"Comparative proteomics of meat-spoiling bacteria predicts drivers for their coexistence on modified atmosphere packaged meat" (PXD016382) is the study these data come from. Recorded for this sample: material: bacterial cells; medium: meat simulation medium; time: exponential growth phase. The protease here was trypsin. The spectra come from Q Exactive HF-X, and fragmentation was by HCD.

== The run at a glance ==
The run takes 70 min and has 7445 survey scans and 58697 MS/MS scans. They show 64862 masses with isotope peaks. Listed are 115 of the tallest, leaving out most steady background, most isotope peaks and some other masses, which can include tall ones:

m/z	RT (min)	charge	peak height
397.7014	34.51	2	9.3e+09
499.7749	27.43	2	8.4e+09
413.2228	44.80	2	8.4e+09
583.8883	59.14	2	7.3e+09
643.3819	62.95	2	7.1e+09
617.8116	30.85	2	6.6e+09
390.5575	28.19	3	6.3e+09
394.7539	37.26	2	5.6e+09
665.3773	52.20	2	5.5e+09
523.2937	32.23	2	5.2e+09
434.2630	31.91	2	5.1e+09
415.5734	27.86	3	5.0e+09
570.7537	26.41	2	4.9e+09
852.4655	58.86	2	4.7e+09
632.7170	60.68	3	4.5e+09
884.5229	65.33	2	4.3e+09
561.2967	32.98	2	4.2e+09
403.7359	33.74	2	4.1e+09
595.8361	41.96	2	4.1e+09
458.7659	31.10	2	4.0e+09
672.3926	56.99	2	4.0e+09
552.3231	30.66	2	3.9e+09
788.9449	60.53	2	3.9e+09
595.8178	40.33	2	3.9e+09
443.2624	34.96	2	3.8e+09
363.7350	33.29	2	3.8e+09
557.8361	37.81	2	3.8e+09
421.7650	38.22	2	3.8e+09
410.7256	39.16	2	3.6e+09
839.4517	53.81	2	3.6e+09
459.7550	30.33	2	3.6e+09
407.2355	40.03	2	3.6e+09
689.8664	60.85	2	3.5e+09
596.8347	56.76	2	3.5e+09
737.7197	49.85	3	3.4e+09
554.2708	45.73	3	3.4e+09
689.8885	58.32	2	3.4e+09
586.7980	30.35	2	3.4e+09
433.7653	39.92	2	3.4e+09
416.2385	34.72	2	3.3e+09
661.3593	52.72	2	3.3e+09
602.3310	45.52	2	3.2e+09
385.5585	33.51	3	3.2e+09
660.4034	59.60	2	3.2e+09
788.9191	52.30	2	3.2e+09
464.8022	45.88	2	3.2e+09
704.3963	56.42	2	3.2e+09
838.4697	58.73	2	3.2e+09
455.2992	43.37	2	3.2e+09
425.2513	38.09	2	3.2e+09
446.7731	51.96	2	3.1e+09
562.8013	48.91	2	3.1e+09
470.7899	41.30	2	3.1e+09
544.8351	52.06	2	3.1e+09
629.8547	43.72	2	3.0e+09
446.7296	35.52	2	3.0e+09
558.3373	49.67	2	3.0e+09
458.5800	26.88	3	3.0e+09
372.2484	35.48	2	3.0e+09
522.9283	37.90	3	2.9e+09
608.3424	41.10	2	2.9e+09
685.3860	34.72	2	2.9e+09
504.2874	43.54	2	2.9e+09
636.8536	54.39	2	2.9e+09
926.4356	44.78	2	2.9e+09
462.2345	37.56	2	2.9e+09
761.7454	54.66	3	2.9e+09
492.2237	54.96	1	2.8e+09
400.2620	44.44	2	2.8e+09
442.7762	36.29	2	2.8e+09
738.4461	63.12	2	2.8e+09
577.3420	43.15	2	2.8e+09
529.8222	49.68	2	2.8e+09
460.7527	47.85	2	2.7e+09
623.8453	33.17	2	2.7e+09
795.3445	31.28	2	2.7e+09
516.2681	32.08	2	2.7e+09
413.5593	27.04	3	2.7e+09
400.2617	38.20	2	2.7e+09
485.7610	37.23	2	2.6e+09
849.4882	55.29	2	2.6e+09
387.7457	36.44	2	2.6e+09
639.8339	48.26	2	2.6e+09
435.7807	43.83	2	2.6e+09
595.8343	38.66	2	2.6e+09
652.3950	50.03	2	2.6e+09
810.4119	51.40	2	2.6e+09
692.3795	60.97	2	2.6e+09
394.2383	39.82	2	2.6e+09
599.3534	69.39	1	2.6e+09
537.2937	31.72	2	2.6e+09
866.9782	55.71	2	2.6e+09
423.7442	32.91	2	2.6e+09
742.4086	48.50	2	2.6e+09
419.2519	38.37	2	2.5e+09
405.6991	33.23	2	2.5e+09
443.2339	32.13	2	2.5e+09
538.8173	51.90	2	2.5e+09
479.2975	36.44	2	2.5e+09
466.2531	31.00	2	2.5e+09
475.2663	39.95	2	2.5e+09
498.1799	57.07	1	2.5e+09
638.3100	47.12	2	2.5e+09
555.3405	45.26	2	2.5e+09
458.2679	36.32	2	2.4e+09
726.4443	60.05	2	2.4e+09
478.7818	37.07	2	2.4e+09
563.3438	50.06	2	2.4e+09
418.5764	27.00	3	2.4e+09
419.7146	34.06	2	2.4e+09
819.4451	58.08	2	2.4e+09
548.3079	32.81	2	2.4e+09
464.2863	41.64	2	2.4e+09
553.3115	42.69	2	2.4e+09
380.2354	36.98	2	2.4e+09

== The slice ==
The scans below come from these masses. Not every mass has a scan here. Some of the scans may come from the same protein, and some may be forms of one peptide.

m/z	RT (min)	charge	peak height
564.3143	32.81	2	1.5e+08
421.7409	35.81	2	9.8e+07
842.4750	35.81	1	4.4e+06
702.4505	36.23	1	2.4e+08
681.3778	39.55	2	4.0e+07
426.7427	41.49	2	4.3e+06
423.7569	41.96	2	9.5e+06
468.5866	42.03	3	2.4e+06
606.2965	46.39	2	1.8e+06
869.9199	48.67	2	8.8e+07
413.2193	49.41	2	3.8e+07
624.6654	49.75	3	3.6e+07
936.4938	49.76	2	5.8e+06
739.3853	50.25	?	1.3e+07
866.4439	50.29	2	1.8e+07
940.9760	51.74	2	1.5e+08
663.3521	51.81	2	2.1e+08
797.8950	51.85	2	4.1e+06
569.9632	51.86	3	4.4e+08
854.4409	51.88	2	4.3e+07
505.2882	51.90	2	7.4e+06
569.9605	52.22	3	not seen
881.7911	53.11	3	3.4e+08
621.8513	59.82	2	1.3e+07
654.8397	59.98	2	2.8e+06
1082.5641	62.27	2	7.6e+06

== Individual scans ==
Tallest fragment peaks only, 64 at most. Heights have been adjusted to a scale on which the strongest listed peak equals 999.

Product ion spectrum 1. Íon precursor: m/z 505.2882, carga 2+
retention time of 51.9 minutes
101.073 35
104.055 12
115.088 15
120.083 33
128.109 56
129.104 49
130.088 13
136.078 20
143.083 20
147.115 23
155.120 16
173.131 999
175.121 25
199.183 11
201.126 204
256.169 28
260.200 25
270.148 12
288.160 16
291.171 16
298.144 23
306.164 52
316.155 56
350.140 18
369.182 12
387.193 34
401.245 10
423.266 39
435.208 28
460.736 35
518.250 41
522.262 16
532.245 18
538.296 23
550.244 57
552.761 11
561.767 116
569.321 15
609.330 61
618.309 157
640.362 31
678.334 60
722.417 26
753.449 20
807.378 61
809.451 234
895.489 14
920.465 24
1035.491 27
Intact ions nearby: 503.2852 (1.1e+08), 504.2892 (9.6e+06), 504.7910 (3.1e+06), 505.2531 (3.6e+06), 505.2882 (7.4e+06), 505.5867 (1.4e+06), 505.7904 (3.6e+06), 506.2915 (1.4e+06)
ID: TVSLADYLK - secure
Protein: HD domain-containing protein (ywfO, A0A1D2L269)
Identified fragments: y1-H2O 129.104; y1-NH3 130.088; Imm-Y 136.078; y1 147.115; a2 173.131; b2 201.126; y2 260.200; b3-H2O 270.148; b3 288.160; ADY internal 350.140; SLAD internal 387.193; b4 401.245; y3 423.266; y4 538.296; y5 609.330; y6 722.417; y7 809.451

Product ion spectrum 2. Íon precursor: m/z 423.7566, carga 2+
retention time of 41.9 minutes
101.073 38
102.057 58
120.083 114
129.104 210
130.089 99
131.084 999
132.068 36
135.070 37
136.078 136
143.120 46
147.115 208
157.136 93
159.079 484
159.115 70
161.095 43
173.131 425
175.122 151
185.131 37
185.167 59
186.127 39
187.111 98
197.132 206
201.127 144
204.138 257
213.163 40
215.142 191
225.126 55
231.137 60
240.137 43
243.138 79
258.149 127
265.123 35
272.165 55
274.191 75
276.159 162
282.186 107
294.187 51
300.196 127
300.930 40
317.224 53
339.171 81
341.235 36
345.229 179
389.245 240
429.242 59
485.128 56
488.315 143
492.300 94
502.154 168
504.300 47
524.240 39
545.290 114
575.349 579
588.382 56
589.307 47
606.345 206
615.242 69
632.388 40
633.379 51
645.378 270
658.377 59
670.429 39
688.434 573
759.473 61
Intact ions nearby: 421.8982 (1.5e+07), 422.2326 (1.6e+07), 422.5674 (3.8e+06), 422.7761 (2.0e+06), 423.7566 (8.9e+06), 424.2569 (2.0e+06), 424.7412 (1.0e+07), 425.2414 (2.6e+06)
ID: SALSVLEK - secure
Protein: Beta-ketoacyl-[acyl-carrier-protein] synthase III (fabH, A0A1D2KCR8)
Identified fragments: Imm-E 102.057; y1-H2O 129.104; y1-NH3 130.089; a2 131.084; y1 147.115; AL-CO internal 157.136; b2 159.079; SV-CO internal 159.115; LS-CO internal 173.131; AL internal 185.131; VL-CO internal 185.167; SV internal 187.111; LS internal 201.127; VL internal 213.163; LE-CO internal 215.142; LE-H2O internal 225.126; LE internal 243.138; y2-H2O 258.149; b3 272.165; y2 276.159; LSV-H2O internal 282.186; LSV internal 300.196; y3 389.245; SVLE internal 429.242; y4 488.315; y5 575.349; y6-H2O 670.429; y6 688.434; y7 759.473

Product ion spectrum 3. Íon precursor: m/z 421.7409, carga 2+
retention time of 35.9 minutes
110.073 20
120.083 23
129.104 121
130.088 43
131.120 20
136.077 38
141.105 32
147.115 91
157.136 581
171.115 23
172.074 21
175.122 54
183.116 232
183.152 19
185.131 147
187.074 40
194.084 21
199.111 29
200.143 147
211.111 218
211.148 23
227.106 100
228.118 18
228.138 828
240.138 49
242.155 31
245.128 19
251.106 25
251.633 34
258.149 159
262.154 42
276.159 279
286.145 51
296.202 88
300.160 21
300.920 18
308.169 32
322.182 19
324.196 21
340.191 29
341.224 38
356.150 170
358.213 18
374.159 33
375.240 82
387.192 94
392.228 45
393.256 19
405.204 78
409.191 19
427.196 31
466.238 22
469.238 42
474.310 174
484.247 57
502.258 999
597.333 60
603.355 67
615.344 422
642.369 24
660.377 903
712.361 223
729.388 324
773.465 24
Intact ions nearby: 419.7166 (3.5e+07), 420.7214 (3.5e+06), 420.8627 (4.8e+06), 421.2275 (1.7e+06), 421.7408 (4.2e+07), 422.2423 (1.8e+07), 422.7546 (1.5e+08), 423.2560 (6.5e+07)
ID: LNLPEEK - secure
Protein: Beta-ketoacyl-[acyl-carrier-protein] synthase III (fabH, A0A1D2KCR8)
Identified fragments: y1-H2O 129.104; y1-NH3 130.088; y1 147.115; LP-CO internal 183.152; PE-CO internal 199.111; a2 200.143; b2-NH3 211.111; LP internal 211.148; PE internal 227.106; b2 228.138; y4++ 251.633; y2-H2O 258.149; y2 276.159; LPE-H2O internal 322.182; b3-NH3 324.196; LPE internal 340.191; b3 341.224; PEE internal 356.150; y3-H2O 387.192; y3 405.204; LPEE internal 469.238; y4-H2O 484.247; y4 502.258; y5-H2O 597.333; y5 615.344; y6-NH3 712.361; y6 729.388

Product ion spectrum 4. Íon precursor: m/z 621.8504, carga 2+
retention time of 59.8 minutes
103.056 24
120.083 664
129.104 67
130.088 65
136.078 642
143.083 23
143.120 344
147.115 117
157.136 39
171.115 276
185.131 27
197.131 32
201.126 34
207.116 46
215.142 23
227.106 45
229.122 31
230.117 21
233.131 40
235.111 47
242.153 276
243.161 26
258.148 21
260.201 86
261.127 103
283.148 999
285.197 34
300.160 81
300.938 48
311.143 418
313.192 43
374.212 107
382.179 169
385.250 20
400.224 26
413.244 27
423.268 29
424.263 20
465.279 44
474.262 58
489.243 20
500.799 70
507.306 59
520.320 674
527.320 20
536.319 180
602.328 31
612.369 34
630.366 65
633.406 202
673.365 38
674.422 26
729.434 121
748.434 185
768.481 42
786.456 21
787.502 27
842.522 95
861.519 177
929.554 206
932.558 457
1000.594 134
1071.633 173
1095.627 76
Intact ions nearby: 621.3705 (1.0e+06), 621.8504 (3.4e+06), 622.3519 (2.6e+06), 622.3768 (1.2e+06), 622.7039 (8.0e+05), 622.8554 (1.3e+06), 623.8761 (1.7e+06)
ID: FYALDIPYLK - secure
Protein: NUDIX hydrolase (CNY62_00545, A0A1D2K2P5)
Identified fragments: Imm-F 120.083; y1-H2O 129.104; y1-NH3 130.088; Imm-Y 136.078; y1 147.115; AL-CO internal 157.136; AL internal 185.131; LD-CO internal 201.126; YA-CO internal 207.116; LD internal 229.122; PY-CO internal 233.131; YA internal 235.111; y2 260.201; PY internal 261.127; a2 283.148; ALD internal 300.160; b2 311.143; IPY internal 374.212; b3 382.179; ALDI internal 413.244; y3 423.268; DIPY internal 489.243; y4 520.320; y5 633.406; y6 748.434; y7 861.519; y8 932.558; y9 1095.627

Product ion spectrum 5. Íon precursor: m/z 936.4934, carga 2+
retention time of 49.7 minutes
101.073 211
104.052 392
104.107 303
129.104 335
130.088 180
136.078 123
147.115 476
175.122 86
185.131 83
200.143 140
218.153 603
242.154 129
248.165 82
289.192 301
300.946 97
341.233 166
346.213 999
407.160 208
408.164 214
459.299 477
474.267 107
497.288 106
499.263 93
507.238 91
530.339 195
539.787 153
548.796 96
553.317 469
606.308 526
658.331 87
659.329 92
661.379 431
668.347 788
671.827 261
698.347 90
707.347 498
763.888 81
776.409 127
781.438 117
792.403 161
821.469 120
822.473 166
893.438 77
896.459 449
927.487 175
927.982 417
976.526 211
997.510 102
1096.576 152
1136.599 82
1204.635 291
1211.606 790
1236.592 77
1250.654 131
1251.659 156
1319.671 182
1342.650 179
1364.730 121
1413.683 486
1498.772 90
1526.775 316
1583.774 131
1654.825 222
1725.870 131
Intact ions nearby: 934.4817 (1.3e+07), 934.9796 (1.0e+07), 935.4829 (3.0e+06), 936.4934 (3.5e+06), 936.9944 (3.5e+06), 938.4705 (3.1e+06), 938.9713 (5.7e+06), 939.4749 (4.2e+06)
ID: RIAPDDIDTVDMAIGAAK - secure
Protein: Beta-ketoacyl-[acyl-carrier-protein] synthase III (fabH, A0A1D2KCR8)
Identified fragments: Imm-M 104.052; y1-H2O 129.104; y1-NH3 130.088; y1 147.115; IA internal 185.131; y2-H2O 200.143; y2 218.153; AIG internal 242.154; y3 289.192; b3 341.233; y4 346.213; y5 459.299; b9++ 499.263; y6 530.339; b10-H2O++ 539.787; b10++ 548.796; b5 553.317; b11++ 606.308; y7 661.379; b6 668.347; b12++ 671.827; b13-H2O++ 698.347; b13++ 707.347; b14++ 763.888; y8 776.409; b7 781.438; b15++ 792.403; b8 896.459; parent-H2O++ 927.487; parent-NH3++ 927.982; y10 976.526; b9 997.510; b10 1096.576; y12 1204.635; b11 1211.606; y13 1319.671; b12 1342.650; b13 1413.683; a14 1498.772; b14 1526.775; b16 1654.825; b17 1725.870

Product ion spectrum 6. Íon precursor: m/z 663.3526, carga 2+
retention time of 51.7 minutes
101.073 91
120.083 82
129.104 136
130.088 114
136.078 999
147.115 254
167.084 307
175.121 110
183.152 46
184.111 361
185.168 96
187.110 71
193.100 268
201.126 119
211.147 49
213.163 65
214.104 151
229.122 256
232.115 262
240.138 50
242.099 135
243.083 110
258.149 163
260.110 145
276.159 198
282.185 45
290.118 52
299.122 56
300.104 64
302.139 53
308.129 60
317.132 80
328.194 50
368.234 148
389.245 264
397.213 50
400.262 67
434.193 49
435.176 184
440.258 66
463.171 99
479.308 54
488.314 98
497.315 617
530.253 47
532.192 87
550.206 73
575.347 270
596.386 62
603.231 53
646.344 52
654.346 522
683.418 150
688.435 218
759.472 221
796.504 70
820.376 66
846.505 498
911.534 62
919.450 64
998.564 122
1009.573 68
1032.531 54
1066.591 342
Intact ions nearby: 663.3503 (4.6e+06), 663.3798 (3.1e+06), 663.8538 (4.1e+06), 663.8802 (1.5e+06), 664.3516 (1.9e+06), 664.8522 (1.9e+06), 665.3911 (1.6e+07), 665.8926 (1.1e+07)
Compared with scan 2, this peptide measures about 479.19 Da heavier. Recurring here: scan 2's y1, y2, y3, y4, y5, y6 and y7.
ID: QMGYSALSVLEK - secure
Protein: Beta-ketoacyl-[acyl-carrier-protein] synthase III (fabH, A0A1D2KCR8)
Identified fragments: a1 101.073; y1-H2O 129.104; y1-NH3 130.088; Imm-Y 136.078; y1 147.115; VL-CO internal 185.168; SV internal 187.110; LS internal 201.126; VL internal 213.163; a2 232.115; b2-H2O 242.099; b2-NH3 243.083; y2-H2O 258.149; b2 260.110; y2 276.159; GYS-H2O internal 290.118; b3-H2O 299.122; b3-NH3 300.104; GYS internal 308.129; b3 317.132; y3 389.245; b4-NH3 463.171; y4 488.314; b5-NH3 550.206; y5 575.347; parent-H2O++ 654.346; y6 688.435; y7 759.472; b8-H2O 820.376; y8 846.505; b9-H2O 919.450; y9 1009.573; b10-H2O 1032.531; y10 1066.591
Further peaks fit a co-eluting peptide: LDVSDLSVPPGVK, charge 2, m/z 663.38; its peaks: b2 229.122; b3 328.194; y4 400.262; y5 497.315; b5 530.253; y6 596.386; y7 683.418; y8 796.504; y9 911.534; y10 998.564

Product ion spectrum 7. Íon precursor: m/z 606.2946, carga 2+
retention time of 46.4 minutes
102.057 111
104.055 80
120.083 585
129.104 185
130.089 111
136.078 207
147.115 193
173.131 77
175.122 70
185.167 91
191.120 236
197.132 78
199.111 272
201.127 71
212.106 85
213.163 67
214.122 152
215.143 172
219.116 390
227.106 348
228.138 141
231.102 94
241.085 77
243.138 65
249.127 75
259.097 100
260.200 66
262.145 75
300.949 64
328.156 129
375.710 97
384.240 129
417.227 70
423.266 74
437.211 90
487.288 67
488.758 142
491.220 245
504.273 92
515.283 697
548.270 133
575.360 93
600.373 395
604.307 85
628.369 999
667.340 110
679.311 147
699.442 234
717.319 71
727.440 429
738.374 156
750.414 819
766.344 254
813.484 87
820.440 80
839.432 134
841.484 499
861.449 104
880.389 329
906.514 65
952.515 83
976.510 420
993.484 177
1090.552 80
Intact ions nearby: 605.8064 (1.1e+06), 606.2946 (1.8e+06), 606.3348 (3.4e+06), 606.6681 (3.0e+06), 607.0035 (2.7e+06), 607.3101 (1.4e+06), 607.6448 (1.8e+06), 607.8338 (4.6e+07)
ID: FALNSMMQNR - secure
Protein: DNA-binding response regulator (BTBSAS_60094, A0A1D2KG87)
Identified fragments: Imm-M 104.055; Imm-F 120.083; y1 175.122; a2 191.120; b2 219.116; y3 417.227; y4 548.270; y5 679.311; y6 766.344; y7 880.389; y8 993.484

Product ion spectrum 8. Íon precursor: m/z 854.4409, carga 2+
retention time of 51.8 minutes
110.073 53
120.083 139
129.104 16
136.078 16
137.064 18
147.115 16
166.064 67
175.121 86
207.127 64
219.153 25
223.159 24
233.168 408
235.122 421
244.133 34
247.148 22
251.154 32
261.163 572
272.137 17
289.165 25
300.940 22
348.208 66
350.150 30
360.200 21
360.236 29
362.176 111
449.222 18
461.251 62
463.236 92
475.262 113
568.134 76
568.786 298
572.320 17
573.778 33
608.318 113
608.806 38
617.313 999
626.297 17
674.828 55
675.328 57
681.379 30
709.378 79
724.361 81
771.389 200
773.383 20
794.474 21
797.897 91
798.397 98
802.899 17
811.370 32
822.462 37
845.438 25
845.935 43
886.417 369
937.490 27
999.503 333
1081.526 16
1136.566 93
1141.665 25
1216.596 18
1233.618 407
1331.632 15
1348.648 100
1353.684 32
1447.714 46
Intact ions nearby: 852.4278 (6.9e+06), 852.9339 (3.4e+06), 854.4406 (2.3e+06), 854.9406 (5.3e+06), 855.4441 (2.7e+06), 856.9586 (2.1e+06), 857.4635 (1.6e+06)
ID: IFVDPHIDYFTANR - secure
Protein: DNA-binding response regulator (BTBSAS_60094, A0A1D2KG87)
Identified fragments: Imm-H 110.073; Imm-F 120.083; Imm-Y 136.078; y1 175.121; PH-CO internal 207.127; FV-CO internal 219.153; HI-CO internal 223.159; a2 233.168; PH internal 235.122; FV internal 247.148; HI internal 251.154; b2 261.163; y2-NH3 272.137; y2 289.165; PHI internal 348.208; DPH internal 350.150; y3 360.200; b3 360.236; FVD internal 362.176; VDPH internal 449.222; y4 461.251; DPHI internal 463.236; b4 475.262; y9++ 568.786; b5 572.320; y5 608.318; y10++ 617.313; PHIDY internal 626.297; a6 681.379; b6 709.378; y12++ 724.361; y6 771.389; y13++ 797.897; y13++ isotope 798.397; b7 822.462; parent-H2O++ 845.438; parent-H2O++ isotope 845.935; y7 886.417; b8 937.490; y8 999.503; y9 1136.566; y10-NH3 1216.596; y10 1233.618; y11 1348.648; y12 1447.714

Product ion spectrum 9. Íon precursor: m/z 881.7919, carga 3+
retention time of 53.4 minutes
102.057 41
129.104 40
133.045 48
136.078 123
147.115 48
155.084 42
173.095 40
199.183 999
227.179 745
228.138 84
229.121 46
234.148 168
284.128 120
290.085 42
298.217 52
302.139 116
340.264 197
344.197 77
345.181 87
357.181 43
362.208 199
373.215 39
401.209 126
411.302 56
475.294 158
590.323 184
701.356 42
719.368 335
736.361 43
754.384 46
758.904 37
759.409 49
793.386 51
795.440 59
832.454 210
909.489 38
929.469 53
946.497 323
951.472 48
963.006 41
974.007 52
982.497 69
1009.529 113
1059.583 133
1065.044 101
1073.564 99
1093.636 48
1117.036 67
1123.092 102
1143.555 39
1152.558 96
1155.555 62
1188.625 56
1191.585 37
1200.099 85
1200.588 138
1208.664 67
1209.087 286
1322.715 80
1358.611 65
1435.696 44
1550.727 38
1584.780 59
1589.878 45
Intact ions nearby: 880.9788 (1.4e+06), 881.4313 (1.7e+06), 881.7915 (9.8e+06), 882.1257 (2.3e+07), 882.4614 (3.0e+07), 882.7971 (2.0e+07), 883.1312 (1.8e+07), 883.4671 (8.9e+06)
ID: IILATTEHTLDSC(cam)ELNLEDIQSK - secure
Protein: DNA-binding response regulator (BTBSAS_60094, A0A1D2KG87)
Identified fragments: Imm-E 102.057; y1-H2O 129.104; Imm-C(cam) 133.045; y1 147.115; y3-NH3++ 173.095; a2 199.183; b2 227.179; LN internal 228.138; LD internal 229.121; y2 234.148; C(cam)E internal 290.085; ILA internal 298.217; b3 340.264; y3-H2O 344.197; y3-NH3 345.181; ELN internal 357.181; y3 362.208; b4 411.302; y4 475.294; y5 590.323; y6-H2O 701.356; y6 719.368; y7 832.454; y8-NH3 929.469; y8 946.497; b17++ 963.006; y9 1059.583; b10 1093.636; y19++ 1117.036; y20-H2O++ 1143.555; y20++ 1152.558; y10 1188.625; y21-H2O++ 1200.099; y21-NH3++ 1200.588; b11 1208.664; y21++ 1209.087; y12 1435.696; y13 1550.727; b14 1584.780
Further peaks fit a co-eluting peptide: ATEVVQAENNPAVLEEYGLDLSKR, charge 3, m/z 882.46; its peaks: b3 302.139; b4 401.209; y11 1322.715; y14 1589.878

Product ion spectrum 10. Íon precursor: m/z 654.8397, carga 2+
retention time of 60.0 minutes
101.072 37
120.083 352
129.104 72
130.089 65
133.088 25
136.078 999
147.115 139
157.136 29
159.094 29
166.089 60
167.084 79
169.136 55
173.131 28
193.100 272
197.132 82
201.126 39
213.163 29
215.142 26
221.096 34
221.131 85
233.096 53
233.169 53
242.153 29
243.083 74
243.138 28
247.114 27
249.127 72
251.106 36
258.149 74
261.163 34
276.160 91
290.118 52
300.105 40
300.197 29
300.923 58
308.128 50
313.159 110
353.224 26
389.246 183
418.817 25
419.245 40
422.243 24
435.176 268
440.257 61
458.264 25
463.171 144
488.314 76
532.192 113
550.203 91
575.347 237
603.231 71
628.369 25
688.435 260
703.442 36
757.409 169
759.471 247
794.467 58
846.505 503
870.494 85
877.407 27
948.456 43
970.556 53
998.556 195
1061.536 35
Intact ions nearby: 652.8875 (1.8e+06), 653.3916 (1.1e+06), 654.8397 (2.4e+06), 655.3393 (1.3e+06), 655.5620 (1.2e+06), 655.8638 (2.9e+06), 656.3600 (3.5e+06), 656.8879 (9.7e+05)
Compared with scan 6, the neutral mass is about 17.03 Da lighter. Shared peaks include that scan's y1, y2, y3, y4, y5, y6, y7 and y8. Shifted by that mass: scan 6's b2 to 243.083, b3 to 300.105.
ID: (pyro)-QMGYSALSVLEK - secure
Protein: Beta-ketoacyl-[acyl-carrier-protein] synthase III (fabH, A0A1D2KCR8)
Identified fragments: Imm-Q 101.072; y1-H2O 129.104; y1-NH3 130.089; Imm-Y 136.078; y1 147.115; LS-CO internal 173.131; GY-CO internal 193.100; LS internal 201.126; VL internal 213.163; LE-CO internal 215.142; GY internal 221.096; YS-H2O internal 233.096; b2 243.083; LE internal 243.138; YS internal 251.106; y2-H2O 258.149; y2 276.160; GYS-H2O internal 290.118; b3 300.105; LSV internal 300.197; GYS internal 308.128; y3 389.246; a4 435.176; b4 463.171; y4 488.314; b5-H2O 532.192; b5 550.203; y5 575.347; b6-H2O 603.231; y6 688.435; y7 759.471; y8 846.505

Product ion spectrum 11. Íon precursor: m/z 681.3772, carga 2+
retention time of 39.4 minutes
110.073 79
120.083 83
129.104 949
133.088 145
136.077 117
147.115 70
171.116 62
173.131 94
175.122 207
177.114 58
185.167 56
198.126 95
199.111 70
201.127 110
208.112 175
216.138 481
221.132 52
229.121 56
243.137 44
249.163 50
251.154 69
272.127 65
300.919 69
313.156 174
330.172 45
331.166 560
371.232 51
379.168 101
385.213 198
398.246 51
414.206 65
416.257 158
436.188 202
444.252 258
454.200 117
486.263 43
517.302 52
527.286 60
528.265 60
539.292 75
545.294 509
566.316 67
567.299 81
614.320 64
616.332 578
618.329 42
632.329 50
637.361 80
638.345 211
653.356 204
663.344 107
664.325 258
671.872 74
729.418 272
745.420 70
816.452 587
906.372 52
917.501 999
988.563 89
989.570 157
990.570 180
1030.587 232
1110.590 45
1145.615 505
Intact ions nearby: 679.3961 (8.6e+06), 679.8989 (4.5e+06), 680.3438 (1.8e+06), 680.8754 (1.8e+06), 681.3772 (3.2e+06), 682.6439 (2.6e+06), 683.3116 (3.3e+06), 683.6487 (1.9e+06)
ID: none found

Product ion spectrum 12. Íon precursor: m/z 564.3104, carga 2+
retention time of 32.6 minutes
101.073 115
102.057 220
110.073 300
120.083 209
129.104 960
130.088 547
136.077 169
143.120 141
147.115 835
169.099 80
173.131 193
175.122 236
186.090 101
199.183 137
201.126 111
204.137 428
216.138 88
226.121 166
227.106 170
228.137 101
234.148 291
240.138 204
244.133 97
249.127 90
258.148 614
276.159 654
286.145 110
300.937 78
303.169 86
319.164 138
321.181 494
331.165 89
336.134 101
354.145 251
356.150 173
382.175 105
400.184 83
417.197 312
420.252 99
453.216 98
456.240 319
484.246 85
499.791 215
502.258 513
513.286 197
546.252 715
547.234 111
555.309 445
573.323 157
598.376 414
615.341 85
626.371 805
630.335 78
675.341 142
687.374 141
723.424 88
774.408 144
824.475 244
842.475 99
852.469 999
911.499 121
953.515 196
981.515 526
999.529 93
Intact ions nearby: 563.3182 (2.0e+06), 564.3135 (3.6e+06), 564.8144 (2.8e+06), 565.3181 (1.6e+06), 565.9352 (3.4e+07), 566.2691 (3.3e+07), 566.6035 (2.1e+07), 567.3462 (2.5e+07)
Relative to scan 3, this peptide measures about 285.14 Da heavier. Recurring here: scan 3's y1, y2, y4 and y5. Moved by the same mass: that scan's b2 to 513.286 (b4 here), b3 to 626.371 (b5 here).
ID: ERLNLPEEK - probable
Protein: Beta-ketoacyl-[acyl-carrier-protein] synthase III (fabH, A0A1D2KCR8)
Identified fragments: a1 102.057; y1-H2O 129.104; y1-NH3 130.088; y1 147.115; PE internal 227.106; LN internal 228.137; y2-H2O 258.148; y2 276.159; PEE internal 356.150; y4-H2O 484.246; y8++ 499.791; y4 502.258; b4 513.286; parent-H2O++ 555.309; a5 598.376; y5 615.341; b5 626.371; b6 723.424; a7 824.475; y7 842.475; b7 852.469; a8 953.515; b8 981.515

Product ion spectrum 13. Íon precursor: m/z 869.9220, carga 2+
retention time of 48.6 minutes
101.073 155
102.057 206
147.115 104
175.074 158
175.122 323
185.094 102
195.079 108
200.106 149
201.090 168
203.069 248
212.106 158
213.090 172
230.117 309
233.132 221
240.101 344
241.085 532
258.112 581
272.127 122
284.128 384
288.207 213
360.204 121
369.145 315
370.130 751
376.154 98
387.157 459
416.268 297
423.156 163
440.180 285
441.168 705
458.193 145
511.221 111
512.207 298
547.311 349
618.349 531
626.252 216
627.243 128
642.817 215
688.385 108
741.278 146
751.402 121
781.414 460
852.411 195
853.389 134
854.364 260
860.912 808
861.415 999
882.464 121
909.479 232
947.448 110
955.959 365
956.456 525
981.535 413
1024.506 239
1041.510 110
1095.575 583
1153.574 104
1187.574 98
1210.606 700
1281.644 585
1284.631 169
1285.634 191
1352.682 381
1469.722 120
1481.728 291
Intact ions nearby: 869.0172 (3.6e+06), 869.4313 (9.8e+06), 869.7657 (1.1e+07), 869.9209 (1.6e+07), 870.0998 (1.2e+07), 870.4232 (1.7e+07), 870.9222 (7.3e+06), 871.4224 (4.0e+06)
ID: QEEAADNISYAMQLR - secure
Protein: DNA-binding response regulator (BTBSAS_60094, A0A1D2KG87)
Identified fragments: a1 101.073; Imm-E 102.057; y1 175.122; EA internal 201.090; a2 230.117; b2-H2O 240.101; b2-NH3 241.085; b2 258.112; EAA internal 272.127; y2 288.207; b3-H2O 369.145; b3-NH3 370.130; b3 387.157; y3 416.268; b4-H2O 440.180; b4-NH3 441.168; b4 458.193; b5-H2O 511.221; b5-NH3 512.207; y4 547.311; y5 618.349; b6-H2O 626.252; b7-NH3 741.278; y6 781.414; b8-NH3 854.364; parent-H2O++ 860.912; parent-H2O++ isotope 861.415; y8 981.535; y9 1095.575; y10 1210.606; y11 1281.644; y12 1352.682; y13 1481.728

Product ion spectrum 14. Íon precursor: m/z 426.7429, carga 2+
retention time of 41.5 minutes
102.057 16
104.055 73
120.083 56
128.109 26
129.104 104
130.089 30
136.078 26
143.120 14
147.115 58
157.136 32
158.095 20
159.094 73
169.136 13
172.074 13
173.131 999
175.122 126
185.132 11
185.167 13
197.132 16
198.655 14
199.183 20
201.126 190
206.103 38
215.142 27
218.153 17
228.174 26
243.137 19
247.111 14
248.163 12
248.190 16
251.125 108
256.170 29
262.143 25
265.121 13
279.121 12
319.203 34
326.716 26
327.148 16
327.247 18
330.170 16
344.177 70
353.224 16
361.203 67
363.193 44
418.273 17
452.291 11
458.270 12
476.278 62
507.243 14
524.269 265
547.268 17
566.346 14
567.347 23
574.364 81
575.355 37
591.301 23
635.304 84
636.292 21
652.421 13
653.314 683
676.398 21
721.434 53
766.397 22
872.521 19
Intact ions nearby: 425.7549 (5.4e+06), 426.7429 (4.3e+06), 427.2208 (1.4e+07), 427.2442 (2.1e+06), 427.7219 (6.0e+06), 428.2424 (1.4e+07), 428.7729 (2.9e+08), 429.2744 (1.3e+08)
ID: MFGVVTAK - secure
Protein: Beta-ketoacyl-[acyl-carrier-protein] synthase III (fabH, A0A1D2KCR8)
Identified fragments: Imm-M 104.055; Imm-F 120.083; y1-H2O 129.104; y1-NH3 130.089; y1 147.115; y2-NH3 201.126; y2 218.153; a2 251.125; b2 279.121; y3 319.203; y4 418.273; y6 574.364; y7 721.434

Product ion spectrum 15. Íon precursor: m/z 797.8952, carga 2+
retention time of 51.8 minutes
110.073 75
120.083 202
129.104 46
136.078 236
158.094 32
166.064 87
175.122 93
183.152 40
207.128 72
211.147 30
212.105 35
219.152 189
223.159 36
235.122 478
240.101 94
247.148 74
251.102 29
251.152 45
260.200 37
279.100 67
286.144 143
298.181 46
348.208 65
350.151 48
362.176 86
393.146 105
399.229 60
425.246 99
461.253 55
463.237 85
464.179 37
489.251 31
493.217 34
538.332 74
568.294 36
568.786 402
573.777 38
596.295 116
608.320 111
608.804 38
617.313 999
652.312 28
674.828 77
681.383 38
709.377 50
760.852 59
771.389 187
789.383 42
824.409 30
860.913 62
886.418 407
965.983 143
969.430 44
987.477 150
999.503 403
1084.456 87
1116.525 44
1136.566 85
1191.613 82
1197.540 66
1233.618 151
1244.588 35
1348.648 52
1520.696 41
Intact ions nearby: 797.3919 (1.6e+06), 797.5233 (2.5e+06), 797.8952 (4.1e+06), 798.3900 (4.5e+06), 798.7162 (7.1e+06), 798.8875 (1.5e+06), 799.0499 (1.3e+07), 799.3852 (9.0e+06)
Relative to scan 8, this peptide measures about 113.09 Da lighter. Recurring here: scan 8's y6, y7, y8, y9, y9++, y10, y10++ and y11. Shifted by that mass: scan 8's b3 to 247.148 (b2 here), b4 to 362.176 (b3 here), b6 to 596.295 (b5 here), b7 to 709.377 (b6 here), b8 to 824.409 (b7 here).
ID: FVDPHIDYFTANR - secure
Protein: DNA-binding response regulator (BTBSAS_60094, A0A1D2KG87)
Identified fragments: Imm-H 110.073; Imm-F 120.083; Imm-Y 136.078; y1-NH3 158.094; y1 175.122; PH-CO internal 207.128; a2 219.152; HI-CO internal 223.159; PH internal 235.122; b2 247.148; HI internal 251.152; DY internal 279.100; PHI internal 348.208; DPH internal 350.151; b3 362.176; y4 461.253; DPHI internal 463.237; a5 568.294; y9++ 568.786; b5 596.295; y5 608.320; y10-NH3++ 608.804; y10++ 617.313; y11++ 674.828; a6 681.383; b6 709.377; y6 771.389; parent-NH3++ 789.383; b7 824.409; y7 886.418; b8 987.477; y8 999.503; b9-H2O 1116.525; y9 1136.566; y10 1233.618; y11 1348.648

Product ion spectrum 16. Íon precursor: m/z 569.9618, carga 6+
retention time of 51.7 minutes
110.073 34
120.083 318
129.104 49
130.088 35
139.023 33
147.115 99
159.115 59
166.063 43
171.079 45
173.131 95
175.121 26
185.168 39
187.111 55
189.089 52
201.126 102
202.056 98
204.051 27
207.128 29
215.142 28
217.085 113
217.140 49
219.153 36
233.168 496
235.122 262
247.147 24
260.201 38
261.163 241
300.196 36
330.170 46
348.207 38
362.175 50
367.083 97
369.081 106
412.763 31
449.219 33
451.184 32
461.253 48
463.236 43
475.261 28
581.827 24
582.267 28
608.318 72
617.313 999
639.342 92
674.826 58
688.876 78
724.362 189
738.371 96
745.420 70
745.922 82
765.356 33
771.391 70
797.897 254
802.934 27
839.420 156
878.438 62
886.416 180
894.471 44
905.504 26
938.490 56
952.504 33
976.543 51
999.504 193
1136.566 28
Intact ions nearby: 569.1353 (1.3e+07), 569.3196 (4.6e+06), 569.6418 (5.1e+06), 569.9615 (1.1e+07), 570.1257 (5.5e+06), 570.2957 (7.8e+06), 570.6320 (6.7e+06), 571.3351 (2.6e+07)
ID: TLGLNFALNSM(ox)MQNRIFVDPHIDYFTANR - uncertain; alternatively TLGLNFALNSMM(ox)QNRIFVDPHIDYFTANR - uncertain
These differ only in where the modification sits.
Protein: DNA-binding response regulator (BTBSAS_60094, A0A1D2KG87)
Identified fragments (first sequence): Imm-H 110.073; Imm-F 120.083; y1 175.121; PH-CO internal 207.128; b2 215.142; FV-CO internal 219.153; IF-CO internal 233.168; PH internal 235.122; FV internal 247.147; IF internal 261.163; PHI internal 348.207; FVD internal 362.175; VDPH internal 449.219; y4 461.253; DPHI internal 463.236; IFVD internal 475.261; y5 608.318; y10++ 617.313; y11++ 674.826; y12++ 724.362; y6 771.391; y13++ 797.897; y7 886.416; y8 999.504; y9 1136.566

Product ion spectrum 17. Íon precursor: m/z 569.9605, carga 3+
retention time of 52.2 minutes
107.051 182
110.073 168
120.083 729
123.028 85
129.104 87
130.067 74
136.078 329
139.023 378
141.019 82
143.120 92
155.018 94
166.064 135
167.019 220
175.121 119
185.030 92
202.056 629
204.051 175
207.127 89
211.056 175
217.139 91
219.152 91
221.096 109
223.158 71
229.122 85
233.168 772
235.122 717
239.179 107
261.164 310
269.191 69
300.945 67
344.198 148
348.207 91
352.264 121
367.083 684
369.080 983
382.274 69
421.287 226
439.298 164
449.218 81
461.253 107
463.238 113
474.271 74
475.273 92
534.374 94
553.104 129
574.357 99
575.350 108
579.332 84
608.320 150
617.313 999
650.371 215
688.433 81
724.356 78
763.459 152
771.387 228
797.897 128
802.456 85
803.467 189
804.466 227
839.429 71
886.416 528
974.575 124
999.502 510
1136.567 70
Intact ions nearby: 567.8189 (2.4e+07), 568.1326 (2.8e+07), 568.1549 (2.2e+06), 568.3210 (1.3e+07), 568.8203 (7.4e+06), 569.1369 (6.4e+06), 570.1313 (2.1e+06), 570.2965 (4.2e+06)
The same neutral mass as scan 8, in a different charge state and at about the same time. Recurring here: that scan's y5, y6, y7, y8, y9, y10++, y12++ and y13++.
ID: IFVDPHIDYFTANR - secure
Protein: DNA-binding response regulator (BTBSAS_60094, A0A1D2KG87)
Identified fragments: Imm-H 110.073; Imm-F 120.083; Imm-Y 136.078; y1 175.121; a2 233.168; b2 261.164; PHI internal 348.207; VDPH internal 449.218; y4 461.253; DPHI internal 463.238; y5 608.320; y10++ 617.313; y12++ 724.356; y6 771.387; y13++ 797.897; y7 886.416; y8 999.502; y9 1136.567

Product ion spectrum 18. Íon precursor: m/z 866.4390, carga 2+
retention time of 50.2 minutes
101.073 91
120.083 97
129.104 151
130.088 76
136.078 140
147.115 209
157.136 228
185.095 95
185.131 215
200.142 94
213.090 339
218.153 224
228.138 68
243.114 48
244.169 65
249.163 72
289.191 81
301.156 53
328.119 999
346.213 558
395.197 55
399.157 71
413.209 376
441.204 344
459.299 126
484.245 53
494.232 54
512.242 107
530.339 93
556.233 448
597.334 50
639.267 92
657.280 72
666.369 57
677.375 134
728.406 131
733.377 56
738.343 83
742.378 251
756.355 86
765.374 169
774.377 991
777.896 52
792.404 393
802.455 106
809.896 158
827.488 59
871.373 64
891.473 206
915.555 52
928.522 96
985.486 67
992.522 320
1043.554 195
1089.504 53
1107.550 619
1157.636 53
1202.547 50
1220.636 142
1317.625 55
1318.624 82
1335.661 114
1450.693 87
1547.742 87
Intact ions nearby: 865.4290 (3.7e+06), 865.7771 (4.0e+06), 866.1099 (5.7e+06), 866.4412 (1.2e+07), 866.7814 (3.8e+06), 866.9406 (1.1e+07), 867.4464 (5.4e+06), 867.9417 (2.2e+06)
Relative to scan 5, the neutral mass is about 140.11 Da lighter. The peaks in common include scan 5's y1, y2, y3, y4, y5 and y6. Moved by the same mass: that scan's b12 to 1202.547 (b11 here).
ID: IAPDDIDTVDM(ox)AIGAAK - secure
Protein: Beta-ketoacyl-[acyl-carrier-protein] synthase III (fabH, A0A1D2KCR8)
Identified fragments: y1-H2O 129.104; y1-NH3 130.088; y1 147.115; a2 157.136; PD-CO internal 185.095; b2 185.131; y2-H2O 200.142; PD internal 213.090; y2 218.153; y3 289.191; PDD internal 328.119; y4 346.213; APDD internal 399.157; PDDI internal 441.204; y5 459.299; a5 484.245; b5-H2O 494.232; b5 512.242; y6 530.339; PDDID internal 556.233; PDDIDT internal 657.280; y7 677.375; y8-CH4SO 728.406; y15-CH4SO++ 742.378; y15-H2O++ 765.374; y15++ 774.377; y16-CH4SO++ 777.896; y8 792.404; y16++ 809.896; y9 891.473; y10-CH4SO 928.522; y10 992.522; y11-CH4SO 1043.554; y11 1107.550; b11 1202.547; y12 1220.636; y13 1335.661; y14 1450.693; y15 1547.742

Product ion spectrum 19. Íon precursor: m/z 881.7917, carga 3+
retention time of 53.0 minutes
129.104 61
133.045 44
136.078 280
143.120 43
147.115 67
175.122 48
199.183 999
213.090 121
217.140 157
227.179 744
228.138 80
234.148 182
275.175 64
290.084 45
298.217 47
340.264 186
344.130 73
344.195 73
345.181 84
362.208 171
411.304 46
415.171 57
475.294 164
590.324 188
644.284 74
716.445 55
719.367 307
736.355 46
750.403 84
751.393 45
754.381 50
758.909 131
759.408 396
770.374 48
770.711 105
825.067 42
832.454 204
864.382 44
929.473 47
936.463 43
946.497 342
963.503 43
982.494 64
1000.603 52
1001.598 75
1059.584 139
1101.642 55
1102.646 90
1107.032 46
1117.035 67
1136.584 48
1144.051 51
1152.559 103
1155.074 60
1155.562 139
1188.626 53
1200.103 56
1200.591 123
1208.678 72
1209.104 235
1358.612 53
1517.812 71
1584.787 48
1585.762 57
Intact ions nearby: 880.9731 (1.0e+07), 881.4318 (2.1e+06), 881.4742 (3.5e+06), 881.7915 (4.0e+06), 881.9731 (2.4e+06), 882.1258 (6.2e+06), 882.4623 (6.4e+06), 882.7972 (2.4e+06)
Same precursor as scan 9 and at about the same time. The peaks in common include scan 9's y6, y7, y8, y9, y10, y19++, y20++ and y21++.
ID: IILATTEHTLDSC(cam)ELNLEDIQSK - secure
Protein: DNA-binding response regulator (BTBSAS_60094, A0A1D2KG87)
Identified fragments: y1-H2O 129.104; Imm-C(cam) 133.045; y1 147.115; a2 199.183; b2 227.179; LN internal 228.138; y2 234.148; C(cam)E internal 290.084; ILA internal 298.217; b3 340.264; y3-H2O 344.195; y3-NH3 345.181; y3 362.208; b4 411.304; y4 475.294; y5 590.324; y6 719.367; y7 832.454; y8-NH3 929.473; y8 946.497; y9 1059.584; y19++ 1117.035; y20++ 1152.559; y10 1188.626; y21-NH3++ 1200.591; b11 1208.678; y21++ 1209.104; b14 1584.787

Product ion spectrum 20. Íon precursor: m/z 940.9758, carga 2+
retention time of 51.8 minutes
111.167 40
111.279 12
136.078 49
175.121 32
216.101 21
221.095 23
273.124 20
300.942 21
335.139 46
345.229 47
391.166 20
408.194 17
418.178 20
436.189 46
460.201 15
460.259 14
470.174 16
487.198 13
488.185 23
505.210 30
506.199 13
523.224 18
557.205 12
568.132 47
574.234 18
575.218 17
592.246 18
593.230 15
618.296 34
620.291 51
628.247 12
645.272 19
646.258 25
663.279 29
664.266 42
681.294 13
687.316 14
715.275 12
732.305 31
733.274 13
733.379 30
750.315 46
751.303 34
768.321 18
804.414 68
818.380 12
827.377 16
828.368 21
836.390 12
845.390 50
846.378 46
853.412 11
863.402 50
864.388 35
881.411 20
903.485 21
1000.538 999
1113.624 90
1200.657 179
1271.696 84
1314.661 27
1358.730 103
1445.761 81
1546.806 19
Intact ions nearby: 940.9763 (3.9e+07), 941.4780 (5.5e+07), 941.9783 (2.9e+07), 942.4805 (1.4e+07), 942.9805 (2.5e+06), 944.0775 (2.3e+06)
ID: YGNTSSASIPVALC(cam)DAVR - secure
Protein: Beta-ketoacyl-[acyl-carrier-protein] synthase III (fabH, A0A1D2KCR8)
Identified fragments: Imm-Y 136.078; y1 175.121; NT internal 216.101; b2 221.095; GNT internal 273.124; b3 335.139; y3 345.229; a4 408.194; b4-H2O 418.178; b4 436.189; y4 460.259; b5-H2O 505.210; b5-NH3 506.199; b5 523.224; b6-H2O 592.246; b6-NH3 593.230; y5 620.291; b7-H2O 663.279; b7-NH3 664.266; b7 681.294; y6 733.379; b8-H2O 750.315; b8-NH3 751.303; b8 768.321; y7 804.414; a9 853.412; b9-H2O 863.402; b9-NH3 864.388; b9 881.411; y8 903.485; y9 1000.538; y10 1113.624; y11 1200.657; y12 1271.696; y13 1358.730; y14 1445.761; y15 1546.806

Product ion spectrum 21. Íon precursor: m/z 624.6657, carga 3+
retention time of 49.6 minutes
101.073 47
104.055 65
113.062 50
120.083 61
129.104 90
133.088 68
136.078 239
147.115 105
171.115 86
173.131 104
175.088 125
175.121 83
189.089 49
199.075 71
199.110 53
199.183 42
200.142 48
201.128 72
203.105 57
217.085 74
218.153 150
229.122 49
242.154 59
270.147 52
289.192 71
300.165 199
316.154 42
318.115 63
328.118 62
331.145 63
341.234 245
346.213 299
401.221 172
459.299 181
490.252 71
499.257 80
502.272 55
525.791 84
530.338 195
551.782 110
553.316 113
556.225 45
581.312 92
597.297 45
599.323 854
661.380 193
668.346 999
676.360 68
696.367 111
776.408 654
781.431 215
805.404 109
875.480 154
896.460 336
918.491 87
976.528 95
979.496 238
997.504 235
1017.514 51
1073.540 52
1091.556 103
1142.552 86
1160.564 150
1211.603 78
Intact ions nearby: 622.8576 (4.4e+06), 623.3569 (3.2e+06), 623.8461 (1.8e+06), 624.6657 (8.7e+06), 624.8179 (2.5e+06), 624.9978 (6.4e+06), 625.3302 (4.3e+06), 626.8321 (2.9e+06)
Same neutral mass as scan 5, at another charge and at about the same time. Shared peaks include that scan's y2, y3, y4, y5, y6, y7, y8 and y10.
ID: RIAPDDIDTVDMAIGAAK - secure
Protein: Beta-ketoacyl-[acyl-carrier-protein] synthase III (fabH, A0A1D2KCR8)
Identified fragments: Imm-M 104.055; y1-H2O 129.104; y1 147.115; IG internal 171.115; DT-CO internal 189.089; DT-H2O internal 199.075; y2-H2O 200.142; y2-NH3 201.128; DT internal 217.085; y2 218.153; DI internal 229.122; AIG internal 242.154; y3 289.192; DTV internal 316.154; DMA internal 318.115; PDD internal 328.118; b3 341.234; y4 346.213; y5 459.299; b9-H2O++ 490.252; b9++ 499.257; y6 530.338; b5 553.316; b11-H2O++ 597.297; y7 661.380; b6 668.346; y8 776.408; b7 781.431; y9 875.480; b8 896.460; y10 976.528; b9-H2O 979.496; b9 997.504; y11-H2O 1073.540; y11 1091.556; b11 1211.603

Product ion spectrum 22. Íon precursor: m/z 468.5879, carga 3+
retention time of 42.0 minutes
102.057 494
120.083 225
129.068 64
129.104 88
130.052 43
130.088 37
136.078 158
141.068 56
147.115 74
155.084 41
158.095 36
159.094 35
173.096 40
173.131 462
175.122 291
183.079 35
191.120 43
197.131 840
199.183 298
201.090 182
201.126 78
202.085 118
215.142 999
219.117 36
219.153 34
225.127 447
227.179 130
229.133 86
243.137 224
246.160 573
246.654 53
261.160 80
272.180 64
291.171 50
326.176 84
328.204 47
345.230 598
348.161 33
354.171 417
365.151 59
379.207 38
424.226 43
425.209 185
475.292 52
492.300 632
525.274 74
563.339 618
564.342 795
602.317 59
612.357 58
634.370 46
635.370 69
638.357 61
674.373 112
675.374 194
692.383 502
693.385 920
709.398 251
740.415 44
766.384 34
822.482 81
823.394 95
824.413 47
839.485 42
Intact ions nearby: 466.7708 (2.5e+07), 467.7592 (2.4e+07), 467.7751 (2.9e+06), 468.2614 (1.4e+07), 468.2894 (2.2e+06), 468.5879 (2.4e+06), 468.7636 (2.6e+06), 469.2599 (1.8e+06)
ID: SISNYVQHAIGSK - probable
Protein: Beta-ketoacyl-[acyl-carrier-protein] synthase III (fabH, A0A1D2KCR8)
Identified fragments: y1-H2O 129.104; y1-NH3 130.088; Imm-Y 136.078; y1 147.115; a2 173.131; b2 201.126; y3 291.171; y5 475.292; y11++ 602.317; y6 612.357; y7 740.415; y8 839.485

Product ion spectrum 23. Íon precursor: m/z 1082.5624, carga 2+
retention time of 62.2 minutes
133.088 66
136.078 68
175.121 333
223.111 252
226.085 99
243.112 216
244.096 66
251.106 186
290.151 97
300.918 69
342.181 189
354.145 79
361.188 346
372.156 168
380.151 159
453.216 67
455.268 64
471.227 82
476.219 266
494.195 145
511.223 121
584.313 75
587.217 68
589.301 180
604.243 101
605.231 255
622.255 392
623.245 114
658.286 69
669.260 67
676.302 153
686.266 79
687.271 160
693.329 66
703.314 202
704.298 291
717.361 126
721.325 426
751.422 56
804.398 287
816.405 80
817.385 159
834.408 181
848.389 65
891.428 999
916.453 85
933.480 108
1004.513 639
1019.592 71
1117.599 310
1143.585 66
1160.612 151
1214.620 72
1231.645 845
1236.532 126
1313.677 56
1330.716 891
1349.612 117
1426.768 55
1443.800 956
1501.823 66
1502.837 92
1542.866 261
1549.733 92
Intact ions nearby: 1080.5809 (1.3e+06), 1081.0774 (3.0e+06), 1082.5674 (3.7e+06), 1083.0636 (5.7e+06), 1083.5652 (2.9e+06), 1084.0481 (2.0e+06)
ID: SYENQVIVNLISSQIDADR - secure
Protein: HD domain-containing protein (ywfO, A0A1D2L269)
Identified fragments: Imm-Y 136.078; y1 175.121; a2 223.111; EN-H2O internal 226.085; NQ internal 243.112; EN internal 244.096; b2 251.106; y2 290.151; NQV internal 342.181; ENQ-H2O internal 354.145; y3 361.188; ENQ internal 372.156; b3 380.151; NQVI internal 455.268; ENQV internal 471.227; y4 476.219; b4 494.195; y5 589.301; b5-H2O 604.243; b5-NH3 605.231; b5 622.255; a6 693.329; b6-H2O 703.314; b6-NH3 704.298; y6 717.361; b6 721.325; y7 804.398; b7-H2O 816.405; b7-NH3 817.385; b7 834.408; y8 891.428; b8-NH3 916.453; b8 933.480; y9 1004.513; y10 1117.599; b10-NH3 1143.585; b10 1160.612; y11-NH3 1214.620; y11 1231.645; y12-NH3 1313.677; y12 1330.716; y13-NH3 1426.768; y13 1443.800; y14 1542.866

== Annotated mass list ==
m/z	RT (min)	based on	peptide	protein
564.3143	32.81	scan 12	ERLNLPEEK	fabH
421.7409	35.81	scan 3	LNLPEEK	fabH
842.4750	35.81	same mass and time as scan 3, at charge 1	LNLPEEK	fabH
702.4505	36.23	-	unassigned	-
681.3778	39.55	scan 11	unassigned	-
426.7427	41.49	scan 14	MFGVVTAK	fabH
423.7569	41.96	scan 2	SALSVLEK	fabH
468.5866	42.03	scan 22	SISNYVQHAIGSK	fabH
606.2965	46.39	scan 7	FALNSMMQNR	DNA-binding response regulator (A0A1D2KG87)
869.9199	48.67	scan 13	QEEAADNISYAMQLR	DNA-binding response regulator (A0A1D2KG87)
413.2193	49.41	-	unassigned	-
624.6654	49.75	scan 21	RIAPDDIDTVDMAIGAAK	fabH
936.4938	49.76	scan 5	RIAPDDIDTVDMAIGAAK	fabH
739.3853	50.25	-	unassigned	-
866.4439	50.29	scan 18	IAPDDIDTVDM(ox)AIGAAK	fabH
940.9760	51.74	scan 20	YGNTSSASIPVALC(cam)DAVR	fabH
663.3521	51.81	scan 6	QMGYSALSVLEK	fabH
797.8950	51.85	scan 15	FVDPHIDYFTANR	DNA-binding response regulator (A0A1D2KG87)
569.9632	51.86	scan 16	TLGLNFALNSM(ox)MQNRIFVDPHIDYFTANR (site uncertain)	DNA-binding response regulator (A0A1D2KG87)
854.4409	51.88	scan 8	IFVDPHIDYFTANR	DNA-binding response regulator (A0A1D2KG87)
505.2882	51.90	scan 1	TVSLADYLK	ywfO
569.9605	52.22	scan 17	IFVDPHIDYFTANR	DNA-binding response regulator (A0A1D2KG87)
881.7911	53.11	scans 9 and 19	IILATTEHTLDSC(cam)ELNLEDIQSK	DNA-binding response regulator (A0A1D2KG87)
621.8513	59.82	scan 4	FYALDIPYLK	NUDIX hydrolase (A0A1D2K2P5)
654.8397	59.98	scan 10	(pyro)-QMGYSALSVLEK	fabH
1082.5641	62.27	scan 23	SYENQVIVNLISSQIDADR	ywfO

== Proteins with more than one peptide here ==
- Scans 1 and 23: 2 peptides of HD domain-containing protein (ywfO, A0A1D2L269). These scans cover residues 157-175 and 277-285 of its 436 residues.
- Scans 2, 3, 5, 6, 10, 12, 14, 18, 20, 21 and 22: 9 peptides of Beta-ketoacyl-[acyl-carrier-protein] synthase III (fabH, A0A1D2KCR8). These scans cover residues 43-60, 89-101, 116-123, 212-223, 249-257 and 265-282 of its 312 residues.
- Scans 7, 8, 9, 13, 15, 16, 17 and 19: 6 peptides of DNA-binding response regulator (BTBSAS_60094, A0A1D2KG87). These scans cover residues 19-41 and 102-145 of its 207 residues.